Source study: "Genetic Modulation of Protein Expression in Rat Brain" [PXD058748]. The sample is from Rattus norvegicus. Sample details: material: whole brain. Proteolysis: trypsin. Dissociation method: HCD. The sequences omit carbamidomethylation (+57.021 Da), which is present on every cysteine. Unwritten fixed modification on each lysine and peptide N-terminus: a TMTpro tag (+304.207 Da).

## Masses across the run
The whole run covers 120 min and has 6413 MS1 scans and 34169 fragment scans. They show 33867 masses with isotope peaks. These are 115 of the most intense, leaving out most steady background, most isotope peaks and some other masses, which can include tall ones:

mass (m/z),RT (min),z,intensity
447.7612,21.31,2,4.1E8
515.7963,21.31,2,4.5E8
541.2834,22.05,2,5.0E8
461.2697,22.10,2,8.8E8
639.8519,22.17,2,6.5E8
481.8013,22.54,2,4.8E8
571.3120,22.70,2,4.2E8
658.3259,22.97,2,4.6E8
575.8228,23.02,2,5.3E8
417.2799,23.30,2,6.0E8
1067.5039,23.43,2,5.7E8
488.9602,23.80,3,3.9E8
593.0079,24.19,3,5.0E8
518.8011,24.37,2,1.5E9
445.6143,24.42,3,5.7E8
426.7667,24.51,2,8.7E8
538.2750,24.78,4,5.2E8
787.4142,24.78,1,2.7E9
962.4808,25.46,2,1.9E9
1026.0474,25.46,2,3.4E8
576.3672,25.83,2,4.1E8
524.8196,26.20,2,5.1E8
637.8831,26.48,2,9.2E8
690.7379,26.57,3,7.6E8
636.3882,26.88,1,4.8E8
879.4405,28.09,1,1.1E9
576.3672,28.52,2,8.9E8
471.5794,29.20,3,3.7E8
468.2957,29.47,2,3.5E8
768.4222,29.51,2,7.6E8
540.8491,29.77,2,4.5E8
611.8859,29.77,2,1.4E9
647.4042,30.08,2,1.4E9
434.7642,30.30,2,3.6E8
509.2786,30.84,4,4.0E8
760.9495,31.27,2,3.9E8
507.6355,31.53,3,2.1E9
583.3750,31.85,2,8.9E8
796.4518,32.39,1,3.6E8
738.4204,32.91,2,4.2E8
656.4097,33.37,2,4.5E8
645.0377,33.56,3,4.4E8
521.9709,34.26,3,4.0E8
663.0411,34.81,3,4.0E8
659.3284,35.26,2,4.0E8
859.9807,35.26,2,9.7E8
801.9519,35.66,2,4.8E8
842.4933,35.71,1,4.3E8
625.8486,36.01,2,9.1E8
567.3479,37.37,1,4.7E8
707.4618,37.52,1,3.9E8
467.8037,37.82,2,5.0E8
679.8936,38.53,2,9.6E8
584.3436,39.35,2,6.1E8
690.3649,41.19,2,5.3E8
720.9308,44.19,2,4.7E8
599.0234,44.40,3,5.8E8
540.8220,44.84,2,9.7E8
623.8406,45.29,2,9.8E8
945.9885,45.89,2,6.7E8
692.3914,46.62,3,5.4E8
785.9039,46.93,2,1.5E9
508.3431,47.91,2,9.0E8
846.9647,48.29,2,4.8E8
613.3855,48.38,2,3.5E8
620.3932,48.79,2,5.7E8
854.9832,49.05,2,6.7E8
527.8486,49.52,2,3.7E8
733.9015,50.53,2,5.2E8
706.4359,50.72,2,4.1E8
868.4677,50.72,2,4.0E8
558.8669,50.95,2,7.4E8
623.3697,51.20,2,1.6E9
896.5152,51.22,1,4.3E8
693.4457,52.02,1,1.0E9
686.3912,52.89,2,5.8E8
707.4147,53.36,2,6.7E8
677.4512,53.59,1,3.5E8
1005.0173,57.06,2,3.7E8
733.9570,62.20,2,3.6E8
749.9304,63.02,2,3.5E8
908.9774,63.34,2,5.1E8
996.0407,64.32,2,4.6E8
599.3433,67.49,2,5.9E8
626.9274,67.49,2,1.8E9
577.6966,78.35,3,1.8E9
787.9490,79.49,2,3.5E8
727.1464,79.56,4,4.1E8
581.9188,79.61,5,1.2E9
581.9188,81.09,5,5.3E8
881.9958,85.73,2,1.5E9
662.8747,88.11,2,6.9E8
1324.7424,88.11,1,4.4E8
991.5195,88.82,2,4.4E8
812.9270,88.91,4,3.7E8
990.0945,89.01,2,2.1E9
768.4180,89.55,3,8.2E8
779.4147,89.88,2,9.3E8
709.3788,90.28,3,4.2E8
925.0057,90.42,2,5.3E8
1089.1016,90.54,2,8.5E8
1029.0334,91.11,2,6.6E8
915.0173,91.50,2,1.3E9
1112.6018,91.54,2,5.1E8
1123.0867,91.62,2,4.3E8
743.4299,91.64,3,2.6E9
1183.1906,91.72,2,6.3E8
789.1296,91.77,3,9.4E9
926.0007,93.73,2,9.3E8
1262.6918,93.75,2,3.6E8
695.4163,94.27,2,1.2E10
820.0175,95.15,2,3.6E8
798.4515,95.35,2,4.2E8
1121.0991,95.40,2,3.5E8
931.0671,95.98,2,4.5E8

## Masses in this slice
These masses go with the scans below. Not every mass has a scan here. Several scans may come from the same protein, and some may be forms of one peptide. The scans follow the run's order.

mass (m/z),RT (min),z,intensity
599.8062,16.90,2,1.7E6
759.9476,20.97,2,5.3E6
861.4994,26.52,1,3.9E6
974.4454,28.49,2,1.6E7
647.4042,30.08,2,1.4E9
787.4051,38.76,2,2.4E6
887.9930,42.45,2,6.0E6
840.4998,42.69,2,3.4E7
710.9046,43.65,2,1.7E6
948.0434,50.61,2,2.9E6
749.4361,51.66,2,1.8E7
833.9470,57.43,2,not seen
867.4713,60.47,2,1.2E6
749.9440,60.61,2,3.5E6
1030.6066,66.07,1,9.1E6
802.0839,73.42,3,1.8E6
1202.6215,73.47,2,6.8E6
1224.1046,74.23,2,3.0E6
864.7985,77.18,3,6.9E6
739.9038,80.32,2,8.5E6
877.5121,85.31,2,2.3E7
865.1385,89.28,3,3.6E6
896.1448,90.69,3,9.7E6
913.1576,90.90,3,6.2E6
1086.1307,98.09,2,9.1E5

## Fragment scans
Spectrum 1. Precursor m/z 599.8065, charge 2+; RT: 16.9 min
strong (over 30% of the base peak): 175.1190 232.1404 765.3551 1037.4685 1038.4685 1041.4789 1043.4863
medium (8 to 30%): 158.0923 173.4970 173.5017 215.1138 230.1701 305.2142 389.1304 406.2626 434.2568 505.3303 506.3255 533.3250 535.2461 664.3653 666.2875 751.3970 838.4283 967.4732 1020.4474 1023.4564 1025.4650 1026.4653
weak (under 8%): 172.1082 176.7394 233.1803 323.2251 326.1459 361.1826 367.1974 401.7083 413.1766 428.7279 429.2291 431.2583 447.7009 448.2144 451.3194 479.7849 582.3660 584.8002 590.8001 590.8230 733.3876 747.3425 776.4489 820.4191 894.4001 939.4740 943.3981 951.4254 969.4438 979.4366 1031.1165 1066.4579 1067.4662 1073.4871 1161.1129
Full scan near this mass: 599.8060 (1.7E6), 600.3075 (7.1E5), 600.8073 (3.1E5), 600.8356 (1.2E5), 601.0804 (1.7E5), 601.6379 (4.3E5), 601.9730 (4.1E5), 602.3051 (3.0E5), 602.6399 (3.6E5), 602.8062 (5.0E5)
Ranked matches:
* EVMSSEGR - 99%
Source protein: Ras-related protein Rap-2 (Rap2c, A6JMT3)
Identified fragments: 232.14 is y2, 765.36 is y7, 175.12 is y1, 533.33 is b2, 434.26 is b1, 158.09 is y1-NH3, 664.37 is b3, 215.11 is y2-NH3, 535.25 is y5, 666.29 is y6, 751.40 is b4, 838.43 is b5, 305.21 is tag ion, 505.33 is a2, 406.26 is a1, 967.47 is b6, 590.80 is precursor-H2O 2+, 820.42 is b5-H2O, 733.39 is b4-H2O, 448.21 is y4, 939.47 is a6, 361.18 is y3, 747.34 is y7-H2O

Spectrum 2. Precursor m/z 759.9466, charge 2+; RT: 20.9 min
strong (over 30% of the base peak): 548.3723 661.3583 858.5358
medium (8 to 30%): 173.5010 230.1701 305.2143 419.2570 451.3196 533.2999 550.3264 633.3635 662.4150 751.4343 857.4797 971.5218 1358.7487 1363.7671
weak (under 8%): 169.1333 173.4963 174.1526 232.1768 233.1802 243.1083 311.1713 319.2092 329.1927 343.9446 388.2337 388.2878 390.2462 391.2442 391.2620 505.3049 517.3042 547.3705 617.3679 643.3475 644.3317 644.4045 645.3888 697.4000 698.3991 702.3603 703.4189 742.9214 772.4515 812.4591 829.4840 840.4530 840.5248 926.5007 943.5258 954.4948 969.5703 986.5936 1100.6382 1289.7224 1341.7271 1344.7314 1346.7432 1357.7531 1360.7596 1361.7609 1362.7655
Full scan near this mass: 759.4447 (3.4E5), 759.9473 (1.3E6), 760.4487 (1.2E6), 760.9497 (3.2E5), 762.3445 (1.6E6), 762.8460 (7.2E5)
Ranked matches:
* NNQPVNPK - 99%
Source protein: GPI inositol-deacylase (Pgap1, Q765A7)
Identified fragments: 548.37 is y2, 661.36 is b3, 858.54 is y5, 971.52 is b6, 662.42 is y3, 451.32 is y1, 633.36 is a3, 533.30 is b2, 419.26 is b1, 857.48 is b5, 305.21 is tag ion, 751.43 is precursor-NH3 2+, 829.48 is a5, 954.49 is b6-NH3, 505.30 is a2, 311.17 is internal PVN, 644.40 is y3-H2O, 645.39 is y3-NH3, 943.53 is a6, 969.57 is y6-NH3, 644.33 is b3-NH3, 840.45 is b5-NH3, 391.26 is a1, 243.11 is internal NQ, 643.35 is b3-H2O, 986.59 is y6, 1100.64 is y7

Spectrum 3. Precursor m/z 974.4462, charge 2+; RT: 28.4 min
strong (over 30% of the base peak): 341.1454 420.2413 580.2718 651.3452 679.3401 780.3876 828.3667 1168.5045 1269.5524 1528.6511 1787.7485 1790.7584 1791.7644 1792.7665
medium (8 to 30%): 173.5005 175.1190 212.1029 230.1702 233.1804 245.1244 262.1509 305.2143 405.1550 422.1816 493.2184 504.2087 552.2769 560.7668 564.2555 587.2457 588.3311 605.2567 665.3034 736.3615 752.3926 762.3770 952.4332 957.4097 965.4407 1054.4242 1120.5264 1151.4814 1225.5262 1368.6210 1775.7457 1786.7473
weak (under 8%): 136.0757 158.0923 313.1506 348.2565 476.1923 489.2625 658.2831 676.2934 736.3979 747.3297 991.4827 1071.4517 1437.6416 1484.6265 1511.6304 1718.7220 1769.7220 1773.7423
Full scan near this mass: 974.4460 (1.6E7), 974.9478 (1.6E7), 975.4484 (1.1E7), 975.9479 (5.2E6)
Ranked matches:
* DCVTPNEYTAACSR - 99%
Source protein: Vacuolar protein sorting-associated protein 28 homolog (Vps28, B5DEN9)
Identified fragments: 1168.50 is y10, 420.24 is b1, 780.39 is b4, 580.27 is b2, 679.34 is b3, 1528.65 is y13, 828.37 is y7, 651.35 is a3, 1269.55 is y11, 341.15 is internal PNE, 552.28 is a2, 175.12 is y1, 564.26 is y5, 762.38 is b4-H2O, 493.22 is y4, 665.30 is y6, 405.16 is y3-NH3, 1120.53 is b7, 1368.62 is y12, 212.10 is internal PN, 262.15 is y2, 305.21 is tag ion, 422.18 is y3, 957.41 is y8, 504.21 is internal PNEY, 245.12 is y2-NH3, 752.39 is a4, 965.44 is precursor-H2O 2+, 1151.48 is y10-NH3, 605.26 is internal PNEYT, 1054.42 is y9-NH3, 313.15 is internal TPN, 476.19 is y4-NH3, 991.48 is b6, 136.08 is imm(Y), 1071.45 is y9, 676.29 is internal PNEYTA, 158.09 is y1-NH3, 1511.63 is y13-NH3

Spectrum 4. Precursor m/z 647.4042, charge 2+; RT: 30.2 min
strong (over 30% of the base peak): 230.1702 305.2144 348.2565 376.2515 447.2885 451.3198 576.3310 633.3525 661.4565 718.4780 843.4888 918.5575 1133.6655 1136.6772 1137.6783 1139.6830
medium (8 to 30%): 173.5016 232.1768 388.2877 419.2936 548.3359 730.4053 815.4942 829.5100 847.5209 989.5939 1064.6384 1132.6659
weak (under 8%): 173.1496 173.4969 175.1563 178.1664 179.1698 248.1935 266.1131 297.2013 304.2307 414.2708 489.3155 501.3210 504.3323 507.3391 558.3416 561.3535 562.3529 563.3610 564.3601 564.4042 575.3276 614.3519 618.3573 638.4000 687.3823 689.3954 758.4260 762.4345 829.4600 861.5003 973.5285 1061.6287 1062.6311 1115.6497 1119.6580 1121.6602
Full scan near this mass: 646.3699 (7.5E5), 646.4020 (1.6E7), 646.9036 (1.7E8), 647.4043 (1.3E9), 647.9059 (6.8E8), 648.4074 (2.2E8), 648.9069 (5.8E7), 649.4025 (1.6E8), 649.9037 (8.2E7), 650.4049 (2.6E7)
Ranked matches:
* AAEGPIK - 60%
* AAGEPIK - 15%
These differ by one swap of neighbours.
Identified fragments, taking the likeliest candidate: 376.25 is b1, 576.33 is b3, 718.48 is y4, 451.32 is y1, 447.29 is b2, 661.46 is y3, 633.35 is b4, 305.21 is tag ion, 918.56 is y6, 348.26 is a1, 843.49 is b6, 847.52 is y5, 815.49 is a6, 548.34 is a3, 419.29 is a2, 730.41 is b5, 829.51 is y5-H2O, 564.40 is y2, 638.40 is precursor-H2O 2+

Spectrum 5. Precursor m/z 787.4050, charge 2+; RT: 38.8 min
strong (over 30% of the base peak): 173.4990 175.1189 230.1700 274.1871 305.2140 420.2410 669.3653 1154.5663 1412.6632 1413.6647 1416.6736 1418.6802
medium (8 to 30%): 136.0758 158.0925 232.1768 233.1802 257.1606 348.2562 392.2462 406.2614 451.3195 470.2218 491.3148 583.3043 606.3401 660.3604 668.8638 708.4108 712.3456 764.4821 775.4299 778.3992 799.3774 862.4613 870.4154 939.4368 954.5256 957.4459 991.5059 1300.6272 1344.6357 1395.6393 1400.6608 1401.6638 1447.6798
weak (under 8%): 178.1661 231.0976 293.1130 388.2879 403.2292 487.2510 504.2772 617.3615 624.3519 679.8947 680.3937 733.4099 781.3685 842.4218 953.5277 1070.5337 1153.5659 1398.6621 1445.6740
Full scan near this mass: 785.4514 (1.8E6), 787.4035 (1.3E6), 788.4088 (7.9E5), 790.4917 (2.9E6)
Ranked matches:
* DYESASLTEVR - 99%
Source protein: Actinin alpha 2 (Actn2, A0A8I6ARF4)
Identified fragments: 274.19 is y2, 1154.57 is y10, 175.12 is y1, 420.24 is b1, 305.21 is tag ion, 862.46 is y8, 712.35 is b3, 957.45 is b6, 392.25 is a1, 939.44 is b6-H2O, 775.43 is y7, 799.38 is b4, 257.16 is y2-NH3, 870.42 is b5, 778.40 is precursor-H2O 2+, 583.30 is b2, 158.09 is y1-NH3, 991.51 is y9, 136.08 is imm(Y), 1300.63 is b9, 231.10 is internal TE, 617.36 is y5, 504.28 is y4, 403.23 is y3, 781.37 is b4-H2O, 293.11 is internal YE, 1070.53 is b7, 1153.57 is b8-H2O, 842.42 is a5, 487.25 is y4-NH3

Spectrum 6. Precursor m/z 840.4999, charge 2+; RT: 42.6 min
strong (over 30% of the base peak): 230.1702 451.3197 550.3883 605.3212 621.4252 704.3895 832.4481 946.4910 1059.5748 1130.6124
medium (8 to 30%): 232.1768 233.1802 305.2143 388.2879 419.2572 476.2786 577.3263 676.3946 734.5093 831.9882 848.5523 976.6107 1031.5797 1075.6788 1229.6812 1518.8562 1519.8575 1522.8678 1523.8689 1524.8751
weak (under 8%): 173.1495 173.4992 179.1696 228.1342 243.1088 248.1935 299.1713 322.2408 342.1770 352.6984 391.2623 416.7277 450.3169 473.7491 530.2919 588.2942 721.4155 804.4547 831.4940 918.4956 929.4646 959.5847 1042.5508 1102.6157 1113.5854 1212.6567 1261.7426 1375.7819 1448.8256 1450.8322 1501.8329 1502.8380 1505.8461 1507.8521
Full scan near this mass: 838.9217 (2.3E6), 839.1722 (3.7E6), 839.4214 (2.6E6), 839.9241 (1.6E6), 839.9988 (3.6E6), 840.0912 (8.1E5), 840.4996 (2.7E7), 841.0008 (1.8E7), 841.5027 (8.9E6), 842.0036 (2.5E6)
Ranked matches:
* NGEVQNLAVK - 99%
Source protein: Cullin-associated NEDD8-dissociated protein 1 (Cand1, P97536)
Identified fragments: 451.32 is y1, 605.32 is b3, 550.39 is y2, 621.43 is y3, 946.49 is b6, 704.39 is b4, 1059.57 is b7, 1130.61 is b8, 832.45 is b5, 419.26 is b1, 305.21 is tag ion, 1229.68 is b9, 831.99 is precursor-NH3 2+, 734.51 is y4, 848.55 is y5, 577.33 is a3, 976.61 is y6, 476.28 is b2, 676.39 is a4, 1075.68 is y7, 1031.58 is a7, 959.58 is y6-NH3, 929.46 is b6-NH3, 918.50 is a6, 1113.59 is b8-NH3, 804.45 is a5, 228.13 is internal VQ, 243.11 is internal QN, 1042.55 is b7-NH3, 391.26 is a1, 831.49 is precursor-H2O 2+, 1261.74 is y9, 1212.66 is b9-NH3, 299.17 is internal NLA, 1102.62 is a8, 588.29 is b3-NH3, 342.18 is internal VQN

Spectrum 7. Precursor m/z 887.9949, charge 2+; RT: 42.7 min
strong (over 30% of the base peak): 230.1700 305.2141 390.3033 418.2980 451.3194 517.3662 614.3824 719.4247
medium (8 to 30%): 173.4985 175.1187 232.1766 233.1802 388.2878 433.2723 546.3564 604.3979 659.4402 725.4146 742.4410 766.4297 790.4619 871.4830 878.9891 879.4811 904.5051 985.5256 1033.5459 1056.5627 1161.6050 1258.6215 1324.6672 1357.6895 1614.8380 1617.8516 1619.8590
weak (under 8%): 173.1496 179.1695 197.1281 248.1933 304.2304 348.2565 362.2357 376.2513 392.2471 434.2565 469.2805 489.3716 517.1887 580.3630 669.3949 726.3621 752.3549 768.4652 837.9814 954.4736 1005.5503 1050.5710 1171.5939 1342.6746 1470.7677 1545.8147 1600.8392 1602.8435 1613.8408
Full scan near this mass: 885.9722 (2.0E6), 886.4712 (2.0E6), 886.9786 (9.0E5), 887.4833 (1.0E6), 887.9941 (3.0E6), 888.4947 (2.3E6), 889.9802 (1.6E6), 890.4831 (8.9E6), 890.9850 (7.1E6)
Ranked matches:
* LVSDANEQYK - 99%
Source protein: Microtubule-actin cross-linking factor 1 (Macf1, D3ZHV2)
Identified fragments: 418.30 is b1, 451.32 is y1, 305.21 is tag ion, 719.42 is b4, 517.37 is b2, 614.38 is y2, 390.30 is a1, 1161.61 is b8, 742.44 is y3, 1056.56 is y6, 1033.55 is b7, 904.51 is b6, 1258.62 is y8, 790.46 is b5, 871.48 is y4, 985.53 is y5, 1357.69 is y9, 879.48 is precursor-NH3 2+, 604.40 is b3, 1324.67 is b9, 725.41 is y3-NH3, 878.99 is precursor-H2O 2+, 489.37 is a2, 1171.59 is y7, 1005.55 is a7

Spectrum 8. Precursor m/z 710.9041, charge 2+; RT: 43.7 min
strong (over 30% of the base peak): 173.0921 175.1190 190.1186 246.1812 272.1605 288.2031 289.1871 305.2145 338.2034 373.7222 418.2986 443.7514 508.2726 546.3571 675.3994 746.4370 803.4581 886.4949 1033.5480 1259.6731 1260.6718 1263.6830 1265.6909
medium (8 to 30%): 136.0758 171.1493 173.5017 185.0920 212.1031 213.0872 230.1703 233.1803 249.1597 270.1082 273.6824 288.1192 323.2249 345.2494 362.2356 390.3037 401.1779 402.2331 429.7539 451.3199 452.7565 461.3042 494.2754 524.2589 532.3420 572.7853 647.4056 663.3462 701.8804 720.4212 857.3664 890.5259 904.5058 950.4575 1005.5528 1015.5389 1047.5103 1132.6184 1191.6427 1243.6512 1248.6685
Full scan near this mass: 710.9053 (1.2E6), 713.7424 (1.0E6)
Ranked matches:
* GVATSLGLNER - 90%
Source protein: Rap guanine nucleotide exchange factor 3 (Rapgef3, Q9Z1C8)
Identified fragments: 175.12 is y1, 305.21 is tag ion, 890.53 is b7, 532.34 is b3, 362.24 is b1, 461.30 is b2, 401.18 is y3-NH3, 720.42 is b5

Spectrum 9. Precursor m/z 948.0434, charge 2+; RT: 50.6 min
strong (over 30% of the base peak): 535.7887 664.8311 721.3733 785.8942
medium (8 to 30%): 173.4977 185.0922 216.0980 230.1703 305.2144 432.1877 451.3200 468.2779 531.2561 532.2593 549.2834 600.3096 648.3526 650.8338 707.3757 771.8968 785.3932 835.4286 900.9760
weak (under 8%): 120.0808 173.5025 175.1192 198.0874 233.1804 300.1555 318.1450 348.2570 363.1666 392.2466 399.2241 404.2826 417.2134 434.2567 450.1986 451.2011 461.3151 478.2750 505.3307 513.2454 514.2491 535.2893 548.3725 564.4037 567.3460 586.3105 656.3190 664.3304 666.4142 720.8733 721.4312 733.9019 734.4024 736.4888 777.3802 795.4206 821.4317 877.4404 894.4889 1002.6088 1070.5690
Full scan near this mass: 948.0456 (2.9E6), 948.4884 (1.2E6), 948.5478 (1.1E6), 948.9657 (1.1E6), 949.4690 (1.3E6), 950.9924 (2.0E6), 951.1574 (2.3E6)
Ranked matches:
* EDVFVHQTAIK - 90%
Source protein: Y-box-binding protein 1 (Ybx1, P62961) (or a close relative)
Identified fragments: 451.32 is y1, 305.21 is tag ion, 549.28 is b2, 648.35 is b3, 795.42 is b4, 894.49 is b5, 120.08 is imm(F), 564.40 is y2, 434.26 is b1, 736.49 is y4

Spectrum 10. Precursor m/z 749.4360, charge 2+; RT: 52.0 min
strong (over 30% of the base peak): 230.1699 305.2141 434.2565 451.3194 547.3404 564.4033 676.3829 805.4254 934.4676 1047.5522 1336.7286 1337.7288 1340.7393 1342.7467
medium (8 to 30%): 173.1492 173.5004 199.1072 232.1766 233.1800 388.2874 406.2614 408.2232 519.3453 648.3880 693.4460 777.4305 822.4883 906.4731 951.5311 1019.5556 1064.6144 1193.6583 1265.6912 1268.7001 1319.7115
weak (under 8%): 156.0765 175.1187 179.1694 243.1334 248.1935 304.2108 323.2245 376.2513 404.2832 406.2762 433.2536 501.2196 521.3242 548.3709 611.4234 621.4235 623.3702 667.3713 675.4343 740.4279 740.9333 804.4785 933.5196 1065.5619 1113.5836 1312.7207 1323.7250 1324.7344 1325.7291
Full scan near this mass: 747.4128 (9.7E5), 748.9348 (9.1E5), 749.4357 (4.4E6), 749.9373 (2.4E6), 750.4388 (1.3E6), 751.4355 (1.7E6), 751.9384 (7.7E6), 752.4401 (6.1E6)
Ranked matches:
* ELEEELK - 60%
* EIEEELK - 40%
Leucine and isoleucine cannot be told apart here.
Source protein: a variant or close relative of Tropomyosin alpha-3 chain (Tpm3, Q63610)
Identified fragments, taking the likeliest candidate: 434.26 is b1, 451.32 is y1, 934.47 is b5, 305.21 is tag ion, 676.38 is b3, 564.40 is y2, 805.43 is b4, 1047.55 is b6, 547.34 is b2, 693.45 is y3, 822.49 is y4, 406.26 is a1, 951.53 is y5, 1064.61 is y6, 906.47 is a5, 1019.56 is a6, 648.39 is a3, 519.35 is a2, 777.43 is a4, 933.52 is y5-H2O, 804.48 is y4-H2O, 501.22 is internal LEEE, 740.93 is precursor-H2O 2+ isotope, 243.13 is internal LE, 675.43 is y3-H2O, 740.43 is precursor-H2O 2+

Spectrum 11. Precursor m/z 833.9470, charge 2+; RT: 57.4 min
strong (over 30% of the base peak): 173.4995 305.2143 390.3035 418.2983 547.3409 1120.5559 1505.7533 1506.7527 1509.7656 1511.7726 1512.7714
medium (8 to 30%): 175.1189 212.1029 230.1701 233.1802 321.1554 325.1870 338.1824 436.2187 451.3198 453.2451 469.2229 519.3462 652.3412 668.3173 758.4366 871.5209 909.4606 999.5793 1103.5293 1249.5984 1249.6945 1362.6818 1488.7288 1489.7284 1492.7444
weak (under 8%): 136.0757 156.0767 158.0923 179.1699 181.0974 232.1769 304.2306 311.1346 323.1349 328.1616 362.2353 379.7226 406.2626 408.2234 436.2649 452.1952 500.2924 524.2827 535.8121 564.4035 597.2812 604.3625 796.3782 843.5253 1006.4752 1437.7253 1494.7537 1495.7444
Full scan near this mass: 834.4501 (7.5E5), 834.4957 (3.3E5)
Ranked matches:
* LEPNLQAQMYR - 99%
Source protein: AP-2 complex subunit alpha-2 (Ap2a2, P18484)
Identified fragments: 1120.56 is y9, 418.30 is b1, 547.34 is b2, 305.21 is tag ion, 390.30 is a1, 175.12 is y1, 1249.60 is y10, 758.44 is b4, 453.25 is internal PNLQ, 871.52 is b5, 519.35 is a2, 212.10 is internal PN, 999.58 is b6, 652.34 is internal PNLQAQ, 1103.53 is y9-NH3, 325.19 is internal PNL, 668.32 is y5, 909.46 is y7, 321.16 is y2-NH3, 469.22 is y3, 338.18 is y2, 796.38 is y6, 136.08 is imm(Y), 158.09 is y1-NH3, 597.28 is y4, 524.28 is internal PNLQA, 1006.48 is y8-NH3, 452.20 is y3-NH3, 328.16 is internal QAQ, 843.53 is a5

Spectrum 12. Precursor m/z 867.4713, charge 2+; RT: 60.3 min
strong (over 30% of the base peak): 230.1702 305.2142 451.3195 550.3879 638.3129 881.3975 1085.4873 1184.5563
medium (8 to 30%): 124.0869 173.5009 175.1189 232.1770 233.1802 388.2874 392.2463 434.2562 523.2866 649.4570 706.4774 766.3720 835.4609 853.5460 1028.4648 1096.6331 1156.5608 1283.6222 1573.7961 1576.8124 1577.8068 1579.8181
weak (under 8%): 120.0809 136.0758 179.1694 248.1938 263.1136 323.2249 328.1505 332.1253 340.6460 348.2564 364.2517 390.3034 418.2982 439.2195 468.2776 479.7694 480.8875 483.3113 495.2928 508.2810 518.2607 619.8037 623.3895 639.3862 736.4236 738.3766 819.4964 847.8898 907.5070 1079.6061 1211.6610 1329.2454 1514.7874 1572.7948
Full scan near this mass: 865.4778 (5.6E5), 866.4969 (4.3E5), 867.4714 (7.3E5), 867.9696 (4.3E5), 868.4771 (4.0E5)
Ranked matches:
* SMDQDFGVVK - 99%
Source protein: Segment polarity protein dishevelled homolog DVL-1 (Dvl1, Q9WVB9)
Identified fragments: 451.32 is y1, 638.31 is b3, 881.40 is b5, 1085.49 is b7, 550.39 is y2, 305.21 is tag ion, 1184.56 is b8, 706.48 is y4, 392.25 is b1, 853.55 is y5, 1283.62 is b9, 523.29 is b2, 1028.46 is b6, 766.37 is b4, 649.46 is y3, 1156.56 is a8, 1096.63 is y7, 738.38 is a4, 1079.61 is y7-NH3, 495.29 is a2, 1211.66 is y8, 364.25 is a1, 120.08 is imm(F)

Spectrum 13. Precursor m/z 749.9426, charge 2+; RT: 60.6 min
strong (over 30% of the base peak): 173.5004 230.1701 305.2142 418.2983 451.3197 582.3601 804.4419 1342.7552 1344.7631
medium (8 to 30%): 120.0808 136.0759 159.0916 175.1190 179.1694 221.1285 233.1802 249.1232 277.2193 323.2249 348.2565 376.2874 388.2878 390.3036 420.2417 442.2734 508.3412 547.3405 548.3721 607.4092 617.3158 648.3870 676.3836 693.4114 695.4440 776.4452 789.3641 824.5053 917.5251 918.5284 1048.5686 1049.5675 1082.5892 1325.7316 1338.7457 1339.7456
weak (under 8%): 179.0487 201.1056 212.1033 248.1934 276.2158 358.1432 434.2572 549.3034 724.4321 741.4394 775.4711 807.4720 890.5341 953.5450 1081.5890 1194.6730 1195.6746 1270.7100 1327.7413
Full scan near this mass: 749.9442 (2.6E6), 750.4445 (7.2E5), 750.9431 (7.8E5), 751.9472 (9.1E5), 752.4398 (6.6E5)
Ranked matches:
* LEEQLMK - 99%
Source protein: DNA topoisomerase 1 (Top1, Q9WUL0)
Identified fragments: 451.32 is y1, 305.21 is tag ion, 418.30 is b1, 804.44 is b4, 582.36 is y2, 547.34 is b2, 676.38 is b3, 390.30 is a1, 917.53 is b5, 695.44 is y3, 648.39 is a3, 1048.57 is b6, 776.45 is a4, 1081.59 is y6

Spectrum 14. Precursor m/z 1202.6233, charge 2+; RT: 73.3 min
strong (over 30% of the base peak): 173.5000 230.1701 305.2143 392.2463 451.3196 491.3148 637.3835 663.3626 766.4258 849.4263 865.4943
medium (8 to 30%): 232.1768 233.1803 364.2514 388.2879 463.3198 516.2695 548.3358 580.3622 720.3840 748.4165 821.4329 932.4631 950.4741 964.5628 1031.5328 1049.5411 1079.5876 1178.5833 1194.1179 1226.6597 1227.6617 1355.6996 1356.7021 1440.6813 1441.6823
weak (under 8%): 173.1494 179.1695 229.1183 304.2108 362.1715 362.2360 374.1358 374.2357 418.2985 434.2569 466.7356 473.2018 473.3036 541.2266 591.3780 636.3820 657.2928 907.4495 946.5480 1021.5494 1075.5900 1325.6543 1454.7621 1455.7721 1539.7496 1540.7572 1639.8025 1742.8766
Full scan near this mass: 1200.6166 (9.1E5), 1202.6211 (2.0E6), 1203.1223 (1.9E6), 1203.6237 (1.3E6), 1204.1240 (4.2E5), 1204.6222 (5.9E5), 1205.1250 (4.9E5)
Ranked matches:
* SVGDGETVEFDVVEGEK - 99%
Source protein: Y-box-binding protein 1 (Ybx1, P62961) (or a close relative)
Identified fragments: 637.38 is y3, 451.32 is y1, 663.36 is b4, 392.25 is b1, 766.43 is y4, 305.21 is tag ion, 491.31 is b2, 865.49 is y5, 849.43 is b6, 964.56 is y6, 1441.68 is b11 isotope, 950.47 is b7, 580.36 is y2, 1178.58 is b9, 463.32 is a2, 932.46 is b7-H2O, 1440.68 is b11, 364.25 is a1, 1079.59 is y7, 821.43 is a6, 1049.54 is b8, 748.42 is y4-H2O, 1194.12 is precursor-NH3 2+, 548.34 is b3, 1227.66 is y8 isotope, 1031.53 is b8-H2O, 720.38 is b5, 1226.66 is y8, 1356.70 is y9 isotope, 1355.70 is y9, 473.30 is b2-H2O, 1540.76 is b12 isotope, 1455.77 is y10 isotope, 1539.75 is b12, 1325.65 is b10, 1021.55 is a8, 229.12 is internal VE, 1454.76 is y10, 946.55 is y6-H2O, 362.17 is internal FDV

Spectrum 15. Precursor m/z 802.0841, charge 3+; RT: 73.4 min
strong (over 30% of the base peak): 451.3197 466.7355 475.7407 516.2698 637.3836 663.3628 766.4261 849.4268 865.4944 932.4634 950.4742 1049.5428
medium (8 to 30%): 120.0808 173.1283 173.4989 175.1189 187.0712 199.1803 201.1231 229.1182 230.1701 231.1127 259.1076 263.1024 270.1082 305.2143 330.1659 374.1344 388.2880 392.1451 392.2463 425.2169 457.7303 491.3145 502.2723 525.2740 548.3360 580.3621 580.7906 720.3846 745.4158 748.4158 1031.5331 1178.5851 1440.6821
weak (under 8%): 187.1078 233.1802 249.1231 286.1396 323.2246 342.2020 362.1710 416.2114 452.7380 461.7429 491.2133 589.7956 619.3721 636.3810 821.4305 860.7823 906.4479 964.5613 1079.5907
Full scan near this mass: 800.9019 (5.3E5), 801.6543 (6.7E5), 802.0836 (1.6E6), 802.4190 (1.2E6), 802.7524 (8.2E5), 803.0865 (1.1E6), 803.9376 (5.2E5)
The same neutral mass as scan 14, at another charge and at about the same time. Recurring here: scan 14's b11, y1, y2, y3, y4, y5, y6 and y7.
Ranked matches:
* SVGDGETVEFDVVEGEK - 99%
Source protein: Y-box-binding protein 1 (Ybx1, P62961) (or a close relative)
Identified fragments: 637.38 is y3, 451.32 is y1, 950.47 is b7, 849.43 is b6, 932.46 is b7-H2O, 766.43 is y4, 663.36 is b4, 865.49 is y5, 1049.54 is b8, 229.12 is internal VE, 1178.59 is b9, 491.31 is b2, 580.36 is y2, 374.13 is internal EFD-H2O, 201.12 is internal TV, 720.38 is b5, 392.25 is b1, 120.08 is imm(F), 305.21 is tag ion, 392.15 is internal EFD, 748.42 is y4-H2O, 1440.68 is b11, 330.17 is internal ETV, 1031.53 is b8-H2O, 263.10 is internal FD, 548.34 is b3, 173.13 is internal TV-CO, 187.07 is internal GE, 362.17 is internal FDV, 491.21 is internal VEFD, 821.43 is a6, 286.14 is internal VEG, 964.56 is y6, 619.37 is y3-H2O, 1079.59 is y7

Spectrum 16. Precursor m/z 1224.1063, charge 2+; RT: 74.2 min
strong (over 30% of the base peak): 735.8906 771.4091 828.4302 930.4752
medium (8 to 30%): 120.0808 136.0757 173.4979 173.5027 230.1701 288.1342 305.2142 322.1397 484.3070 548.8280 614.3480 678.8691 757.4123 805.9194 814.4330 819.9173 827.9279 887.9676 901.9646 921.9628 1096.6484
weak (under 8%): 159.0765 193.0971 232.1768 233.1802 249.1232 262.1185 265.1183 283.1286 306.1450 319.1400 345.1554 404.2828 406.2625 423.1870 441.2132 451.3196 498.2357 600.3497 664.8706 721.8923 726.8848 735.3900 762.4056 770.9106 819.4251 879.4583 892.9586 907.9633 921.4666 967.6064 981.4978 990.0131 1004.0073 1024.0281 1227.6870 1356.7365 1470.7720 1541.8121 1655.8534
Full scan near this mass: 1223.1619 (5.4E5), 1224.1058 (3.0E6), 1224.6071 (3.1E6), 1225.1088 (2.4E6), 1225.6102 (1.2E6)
Ranked matches:
* TKEEMENANFGFTGYT - 99%
Source protein: NADH dehydrogenase [ubiquinone] 1 alpha subcomplex subunit 13 (rCG_38845, A6KAA4)
Identified fragments: 828.43 is b9 2+, 771.41 is b8 2+, 930.48 is b11 2+, 901.96 is b10 2+, 921.96 is b11-NH3 2+, 136.08 is imm(Y), 819.92 is b9-NH3 2+, 1096.65 is b4, 305.21 is tag ion, 120.08 is imm(F), 322.14 is y3-H2O, 288.13 is internal GFT-H2O, 406.26 is b1, 319.14 is internal NFG, 283.13 is y2, 967.61 is b3, 306.15 is internal GFT, 1470.77 is b7, 1541.81 is b8, 262.12 is internal NF, 819.43 is b9-H2O 2+, 921.47 is b11-H2O 2+, 892.96 is b10-H2O 2+, 265.12 is y2-H2O, 1227.69 is b5, 1004.01 is b12 2+, 159.08 is internal TG, 762.41 is b8-H2O 2+, 1655.85 is b9, 1356.74 is b6, 249.12 is internal FT, 423.19 is y4-H2O

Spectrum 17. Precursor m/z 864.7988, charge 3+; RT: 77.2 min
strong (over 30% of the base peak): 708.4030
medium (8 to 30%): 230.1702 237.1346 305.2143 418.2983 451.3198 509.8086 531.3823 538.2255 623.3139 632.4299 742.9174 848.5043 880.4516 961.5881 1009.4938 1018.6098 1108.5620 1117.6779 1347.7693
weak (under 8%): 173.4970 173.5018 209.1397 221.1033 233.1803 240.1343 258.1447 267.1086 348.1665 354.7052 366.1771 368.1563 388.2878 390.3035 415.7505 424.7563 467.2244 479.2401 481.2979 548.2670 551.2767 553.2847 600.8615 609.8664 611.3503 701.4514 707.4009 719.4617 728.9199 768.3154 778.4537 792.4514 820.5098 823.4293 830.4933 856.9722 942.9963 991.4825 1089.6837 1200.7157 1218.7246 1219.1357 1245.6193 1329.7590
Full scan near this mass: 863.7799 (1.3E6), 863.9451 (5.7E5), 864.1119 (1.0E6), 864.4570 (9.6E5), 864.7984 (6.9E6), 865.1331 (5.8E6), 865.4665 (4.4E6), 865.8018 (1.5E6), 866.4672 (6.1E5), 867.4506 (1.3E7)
Ranked matches:
* LLTSELGVTEHVEGDPCK - 99%
Source protein: Kalirin (Kalrn, P97924)
Identified fragments: 708.40 is y3, 848.50 is b5, 451.32 is y1, 1018.61 is b7, 742.92 is b11 2+, 418.30 is b1, 1009.49 is y6, 531.38 is b2, 961.59 is b6, 1117.68 is b8, 632.43 is b3, 1347.77 is b10, 305.21 is tag ion, 880.45 is y5, 1108.56 is y7, 623.31 is y8 2+, 237.13 is internal HV, 390.30 is a1, 368.16 is internal TEH, 611.35 is y2, 209.14 is internal HV-CO, 943.00 is b15 2+, 719.46 is b4, 267.11 is internal EH, 1329.76 is b10-H2O, 1218.72 is b9, 1245.62 is y8, 856.97 is b13 2+, 991.48 is y6-H2O, 792.45 is b12 2+, 823.43 is y4, 701.45 is b4-H2O, 240.13 is internal GVT-H2O, 366.18 is internal EHV, 820.51 is a5, 467.22 is internal VTEH, 830.49 is b5-H2O, 1200.72 is b9-H2O, 1089.68 is a8, 354.71 is y3 2+, 258.14 is internal GVT, 348.17 is internal EHV-H2O

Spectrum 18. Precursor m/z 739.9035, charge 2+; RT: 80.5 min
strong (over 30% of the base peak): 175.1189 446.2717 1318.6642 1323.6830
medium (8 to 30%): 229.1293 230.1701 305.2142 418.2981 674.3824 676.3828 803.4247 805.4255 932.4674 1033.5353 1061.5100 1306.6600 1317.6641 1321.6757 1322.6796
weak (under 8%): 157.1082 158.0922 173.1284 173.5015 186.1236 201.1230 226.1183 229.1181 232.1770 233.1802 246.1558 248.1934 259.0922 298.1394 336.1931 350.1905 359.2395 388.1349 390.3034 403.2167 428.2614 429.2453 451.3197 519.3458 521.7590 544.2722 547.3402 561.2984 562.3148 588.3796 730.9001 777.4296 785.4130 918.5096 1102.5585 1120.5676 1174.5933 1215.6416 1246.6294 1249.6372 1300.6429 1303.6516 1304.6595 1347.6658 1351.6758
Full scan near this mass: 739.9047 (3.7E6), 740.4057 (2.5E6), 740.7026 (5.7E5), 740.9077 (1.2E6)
Ranked matches:
* LEEEIDSLAR - 99%
Source protein: Neural proliferation differentiation and control protein 1 (Npdc1, F7EWX9)
Identified fragments: 446.27 is y4, 175.12 is y1, 805.43 is b4, 418.30 is b1, 1033.54 is b6, 674.38 is y6, 803.42 is y7, 305.21 is tag ion, 229.13 is y2-NH3, 932.47 is y8, 676.38 is b3, 1061.51 is y9, 547.34 is b2, 1120.57 is b7, 390.30 is a1, 158.09 is y1-NH3, 1102.56 is b7-H2O, 561.30 is y5, 918.51 is b5, 246.16 is y2, 388.13 is internal EEE, 544.27 is y5-NH3, 229.12 is internal ID, 359.24 is y3, 777.43 is a4, 428.26 is y4-H2O, 259.09 is internal EE, 730.90 is precursor-H2O 2+, 201.12 is internal SL, 429.25 is y4-NH3, 157.11 is y1-H2O, 1215.64 is b8-H2O, 173.13 is internal SL-CO, 519.35 is a2, 785.41 is y7-H2O

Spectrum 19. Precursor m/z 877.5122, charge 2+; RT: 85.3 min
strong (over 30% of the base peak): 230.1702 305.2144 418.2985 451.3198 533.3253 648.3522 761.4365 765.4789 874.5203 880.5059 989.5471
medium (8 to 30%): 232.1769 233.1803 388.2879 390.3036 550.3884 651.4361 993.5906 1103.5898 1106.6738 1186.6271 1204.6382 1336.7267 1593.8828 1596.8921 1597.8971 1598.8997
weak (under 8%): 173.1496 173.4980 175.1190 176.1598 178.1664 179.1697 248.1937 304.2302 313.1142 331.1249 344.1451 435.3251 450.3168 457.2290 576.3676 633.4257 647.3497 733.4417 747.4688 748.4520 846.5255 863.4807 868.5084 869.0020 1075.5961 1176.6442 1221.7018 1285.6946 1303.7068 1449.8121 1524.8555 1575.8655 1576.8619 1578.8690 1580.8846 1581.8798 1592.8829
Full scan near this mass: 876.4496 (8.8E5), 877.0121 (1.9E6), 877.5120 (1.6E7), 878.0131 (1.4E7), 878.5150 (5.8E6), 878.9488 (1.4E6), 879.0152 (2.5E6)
Ranked matches:
* IDDLIDNTVK - 99%
Source protein: Calcium dependent secretion activator 2 (Cadps2, A0A8I6GDI0)
Identified fragments: 451.32 is y1, 648.35 is b3, 761.44 is b4, 418.30 is b1, 989.55 is b6, 305.21 is tag ion, 765.48 is y4, 533.33 is b2, 874.52 is b5, 880.51 is y5, 550.39 is y2, 390.30 is a1, 651.44 is y3, 1103.59 is b7, 1106.67 is y7, 1204.64 is b8, 1186.63 is b8-H2O, 993.59 is y6, 1336.73 is y9, 733.44 is a4, 1303.71 is b9, 1221.70 is y8, 846.53 is a5, 869.00 is precursor-NH3 2+, 344.15 is internal DDL, 868.51 is precursor-H2O 2+, 748.45 is y4-NH3, 1176.64 is a8, 1285.69 is b9-H2O, 747.47 is y4-H2O, 863.48 is y5-NH3, 633.43 is y3-H2O, 457.23 is internal DDLI, 331.12 is internal DNT, 313.11 is internal DNT-H2O, 1075.60 is a7

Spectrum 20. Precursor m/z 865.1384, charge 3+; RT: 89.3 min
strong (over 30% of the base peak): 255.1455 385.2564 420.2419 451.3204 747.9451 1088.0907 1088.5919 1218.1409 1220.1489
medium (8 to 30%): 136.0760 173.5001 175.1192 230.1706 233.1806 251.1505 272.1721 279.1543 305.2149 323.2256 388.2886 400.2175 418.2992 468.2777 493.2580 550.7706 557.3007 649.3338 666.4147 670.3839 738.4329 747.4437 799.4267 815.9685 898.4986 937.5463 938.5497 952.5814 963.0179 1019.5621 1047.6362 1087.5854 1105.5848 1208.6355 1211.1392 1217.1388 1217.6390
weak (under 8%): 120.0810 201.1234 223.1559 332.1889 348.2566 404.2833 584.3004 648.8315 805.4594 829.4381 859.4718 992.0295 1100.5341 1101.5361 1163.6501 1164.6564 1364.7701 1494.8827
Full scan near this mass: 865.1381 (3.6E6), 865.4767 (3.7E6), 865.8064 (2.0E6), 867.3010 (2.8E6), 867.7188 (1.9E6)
Ranked matches:
* DHLEWDLTVSRPLNVELPR - 99%
Source protein: Protein-serine O-palmitoleoyltransferase porcupine (Porcn, A0A8I5Y6B0)
Identified fragments: 420.24 is b1, 385.26 is y3, 255.15 is y2-NH3, 747.44 is y13 2+, 938.55 is y8 isotope, 557.30 is b2, 937.55 is y8, 175.12 is y1, 272.17 is y2, 550.77 is b6 2+, 305.21 is tag ion, 400.22 is b4 2+, 670.38 is b3, 738.43 is y13-H2O 2+, 799.43 is b4, 279.15 is b2 2+, 1087.59 is y18 2+, 649.33 is b8-H2O 2+ isotope, 493.26 is b5 2+, 1164.66 is y10-NH3 isotope, 648.83 is b8-H2O 2+, 1163.65 is y10-NH3, 1101.54 is b6 isotope, 859.47 is precursor-NH3 3+, 1100.53 is b6

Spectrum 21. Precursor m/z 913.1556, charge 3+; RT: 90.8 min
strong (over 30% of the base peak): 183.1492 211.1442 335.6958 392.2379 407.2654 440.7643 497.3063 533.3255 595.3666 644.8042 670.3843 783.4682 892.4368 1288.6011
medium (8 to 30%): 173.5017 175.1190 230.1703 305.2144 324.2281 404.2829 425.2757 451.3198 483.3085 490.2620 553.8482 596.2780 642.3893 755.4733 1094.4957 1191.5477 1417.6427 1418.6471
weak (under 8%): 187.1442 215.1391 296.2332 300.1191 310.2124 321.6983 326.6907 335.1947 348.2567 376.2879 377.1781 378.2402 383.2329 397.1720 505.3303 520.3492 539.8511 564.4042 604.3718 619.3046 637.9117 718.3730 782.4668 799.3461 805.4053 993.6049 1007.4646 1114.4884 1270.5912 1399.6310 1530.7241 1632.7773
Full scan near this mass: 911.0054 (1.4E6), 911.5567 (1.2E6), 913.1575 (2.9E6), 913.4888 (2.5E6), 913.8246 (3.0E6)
Ranked matches:
* VEHLPLLTIEPPSDSSVELSDR - 99%
Source protein: IQ motif and SEC7 domain-containing protein 1 (Iqsec1, A0A0G2JUG7)
Identified fragments: 670.38 is b3, 783.47 is b4, 335.70 is b3 2+, 595.37 is b8-H2O 2+, 1288.60 is y12, 392.24 is b4 2+, 497.31 is b6 2+, 533.33 is b2, 211.14 is internal LP, 644.80 is y12 2+, 183.15 is internal LP-CO, 892.44 is y8, 440.76 is b5 2+, 175.12 is y1, 1191.55 is y11, 324.23 is internal LPL, 404.28 is b1, 755.47 is a4, 642.39 is a3, 553.85 is b7 2+, 490.26 is y4, 1094.50 is y10, 596.28 is y11 2+, 305.21 is tag ion, 1418.65 is y13 isotope, 1417.64 is y13, 425.28 is internal PLLT, 376.29 is a1, 397.17 is internal PPSD, 1270.59 is y12-H2O, 187.14 is internal LT-CO, 326.69 is b3-H2O 2+, 619.30 is y5, 505.33 is a2, 215.14 is internal LT, 1399.63 is y13-H2O, 1007.46 is y9, 604.37 is b8 2+, 377.18 is y3, 383.23 is b4-H2O 2+, 993.60 is b6, 1530.72 is y14, 805.41 is y7, 300.12 is internal PSD, 718.37 is y6

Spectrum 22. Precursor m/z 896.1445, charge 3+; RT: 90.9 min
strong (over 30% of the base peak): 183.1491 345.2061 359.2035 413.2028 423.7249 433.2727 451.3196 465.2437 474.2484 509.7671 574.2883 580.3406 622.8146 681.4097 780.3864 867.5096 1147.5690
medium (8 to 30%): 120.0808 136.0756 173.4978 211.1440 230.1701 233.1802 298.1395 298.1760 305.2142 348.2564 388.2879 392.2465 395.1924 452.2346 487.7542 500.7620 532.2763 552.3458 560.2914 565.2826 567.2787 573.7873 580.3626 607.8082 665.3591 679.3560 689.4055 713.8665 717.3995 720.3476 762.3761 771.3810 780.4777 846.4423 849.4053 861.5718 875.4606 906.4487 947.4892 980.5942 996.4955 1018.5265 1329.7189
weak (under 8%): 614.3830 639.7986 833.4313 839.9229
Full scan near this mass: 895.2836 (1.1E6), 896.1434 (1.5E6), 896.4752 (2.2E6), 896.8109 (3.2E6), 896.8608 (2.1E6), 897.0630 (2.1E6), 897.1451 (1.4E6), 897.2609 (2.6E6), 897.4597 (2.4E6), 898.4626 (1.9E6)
Ranked matches:
* QFHETAEPISDFLSVTEK - 99%
Source protein: Microtubule-actin cross-linking factor 1 (Macf1, D3ZHV2)
Identified fragments: 574.29 is b7 2+, 451.32 is y1, 681.41 is y3, 474.25 is b5 2+, 1147.57 is b7, 465.24 is b5-H2O 2+, 423.72 is b4 2+, 867.51 is y5, 622.81 is b8 2+, 780.39 is b11 2+, 509.77 is b6 2+, 413.20 is internal PISD, 359.20 is b3 2+, 580.34 is b2, 183.15 is internal PI-CO, 433.27 is b1, 846.44 is b4, 500.76 is b6-H2O 2+, 717.40 is b3, 120.08 is imm(F), 580.36 is y2, 780.48 is y4, 305.21 is tag ion, 1018.53 is b6, 771.38 is b11-H2O 2+, 947.49 is b5, 679.36 is b9 2+, 980.59 is y6, 211.14 is internal PI, 565.28 is b7-H2O 2+, 298.18 is internal PIS, 689.41 is a3, 298.14 is internal AEP, 1329.72 is y9, 665.36 is y9 2+, 552.35 is a2, 713.87 is b10-H2O 2+

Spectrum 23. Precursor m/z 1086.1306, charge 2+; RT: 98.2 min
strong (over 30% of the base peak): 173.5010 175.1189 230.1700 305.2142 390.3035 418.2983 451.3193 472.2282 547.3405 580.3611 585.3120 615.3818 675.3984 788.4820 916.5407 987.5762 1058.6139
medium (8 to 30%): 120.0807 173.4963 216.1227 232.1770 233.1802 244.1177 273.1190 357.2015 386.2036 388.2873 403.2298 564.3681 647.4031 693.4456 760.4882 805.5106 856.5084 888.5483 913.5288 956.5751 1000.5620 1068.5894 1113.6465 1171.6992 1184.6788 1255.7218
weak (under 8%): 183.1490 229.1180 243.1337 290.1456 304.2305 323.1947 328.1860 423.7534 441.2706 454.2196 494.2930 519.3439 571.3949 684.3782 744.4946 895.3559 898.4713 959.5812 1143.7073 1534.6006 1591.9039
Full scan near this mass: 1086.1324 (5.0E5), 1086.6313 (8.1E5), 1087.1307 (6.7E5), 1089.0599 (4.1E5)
Ranked matches:
* LEQLQAALSGYLEK - 99%
Source protein: WD repeat-containing protein 18 (Wdr18, Q499N3)
Identified fragments: 451.32 is y1, 675.40 is b3, 547.34 is b2, 418.30 is b1, 788.48 is b4, 1058.61 is b7, 916.54 is b5, 305.21 is tag ion, 987.58 is b6, 390.30 is a1, 580.36 is y2, 693.45 is y3, 1000.56 is y6, 1113.65 is y7, 1184.68 is y8, 913.53 is y5, 760.49 is a4, 1171.70 is b8, 1255.72 is y9, 888.55 is a5, 647.40 is a3, 856.51 is y4, 959.58 is a6, 519.34 is a2, 243.13 is internal LE, 1143.71 is a8, 1591.90 is b12

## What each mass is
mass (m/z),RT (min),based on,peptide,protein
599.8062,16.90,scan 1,EVMSSEGR,Rap2c
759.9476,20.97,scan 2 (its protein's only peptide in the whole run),NNQPVNPK,Pgap1 (rests on one peptide)
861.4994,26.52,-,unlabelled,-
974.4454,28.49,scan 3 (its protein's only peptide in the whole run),DCVTPNEYTAACSR,Vps28 (rests on one peptide)
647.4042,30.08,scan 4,AAEGPIK (uncertain),-
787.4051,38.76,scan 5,DYESASLTEVR,Actn2
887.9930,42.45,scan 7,LVSDANEQYK,Macf1
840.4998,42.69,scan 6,NGEVQNLAVK,Cand1
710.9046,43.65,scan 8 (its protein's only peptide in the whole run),GVATSLGLNER,Rapgef3 (rests on one peptide)
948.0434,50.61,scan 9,EDVFVHQTAIK,Ybx1 (or a close relative)
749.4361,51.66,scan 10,ELEEELK (I or L uncertain),a variant or close relative of Tpm3
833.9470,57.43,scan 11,LEPNLQAQMYR,Ap2a2
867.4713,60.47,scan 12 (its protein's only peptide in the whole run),SMDQDFGVVK,Dvl1 (rests on one peptide)
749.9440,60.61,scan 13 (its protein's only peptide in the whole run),LEEQLMK,Top1 (rests on one peptide)
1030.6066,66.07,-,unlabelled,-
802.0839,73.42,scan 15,SVGDGETVEFDVVEGEK,Ybx1 (or a close relative)
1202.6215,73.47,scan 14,SVGDGETVEFDVVEGEK,Ybx1 (or a close relative)
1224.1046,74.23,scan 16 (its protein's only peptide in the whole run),TKEEMENANFGFTGYT,NADH dehydrogenase [ubiquinone] 1 alpha subcomplex subunit 13 (A6KAA4) (rests on one peptide)
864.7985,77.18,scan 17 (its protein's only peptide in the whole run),LLTSELGVTEHVEGDPCK,Kalrn (rests on one peptide)
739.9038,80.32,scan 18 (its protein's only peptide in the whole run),LEEEIDSLAR,Npdc1 (rests on one peptide)
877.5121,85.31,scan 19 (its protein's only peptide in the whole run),IDDLIDNTVK,Cadps2 (rests on one peptide)
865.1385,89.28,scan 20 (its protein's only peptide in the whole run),DHLEWDLTVSRPLNVELPR,Porcn (rests on one peptide)
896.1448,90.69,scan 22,QFHETAEPISDFLSVTEK,Macf1
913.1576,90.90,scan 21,VEHLPLLTIEPPSDSSVELSDR,Iqsec1
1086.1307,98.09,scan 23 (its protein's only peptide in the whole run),LEQLQAALSGYLEK,Wdr18 (rests on one peptide)

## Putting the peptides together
- Scans 7 and 22: 2 peptides of Microtubule-actin cross-linking factor 1 (Macf1, D3ZHV2). These scans cover residues 3390-3407 and 3686-3695 of its 5430 residues.
- Scans 9, 14 and 15: 2 peptides of Y-box-binding protein 1 (Ybx1, P62961). These scans cover residues 80-90 and 100-116 of its 322 residues. Each could also come from a close relative.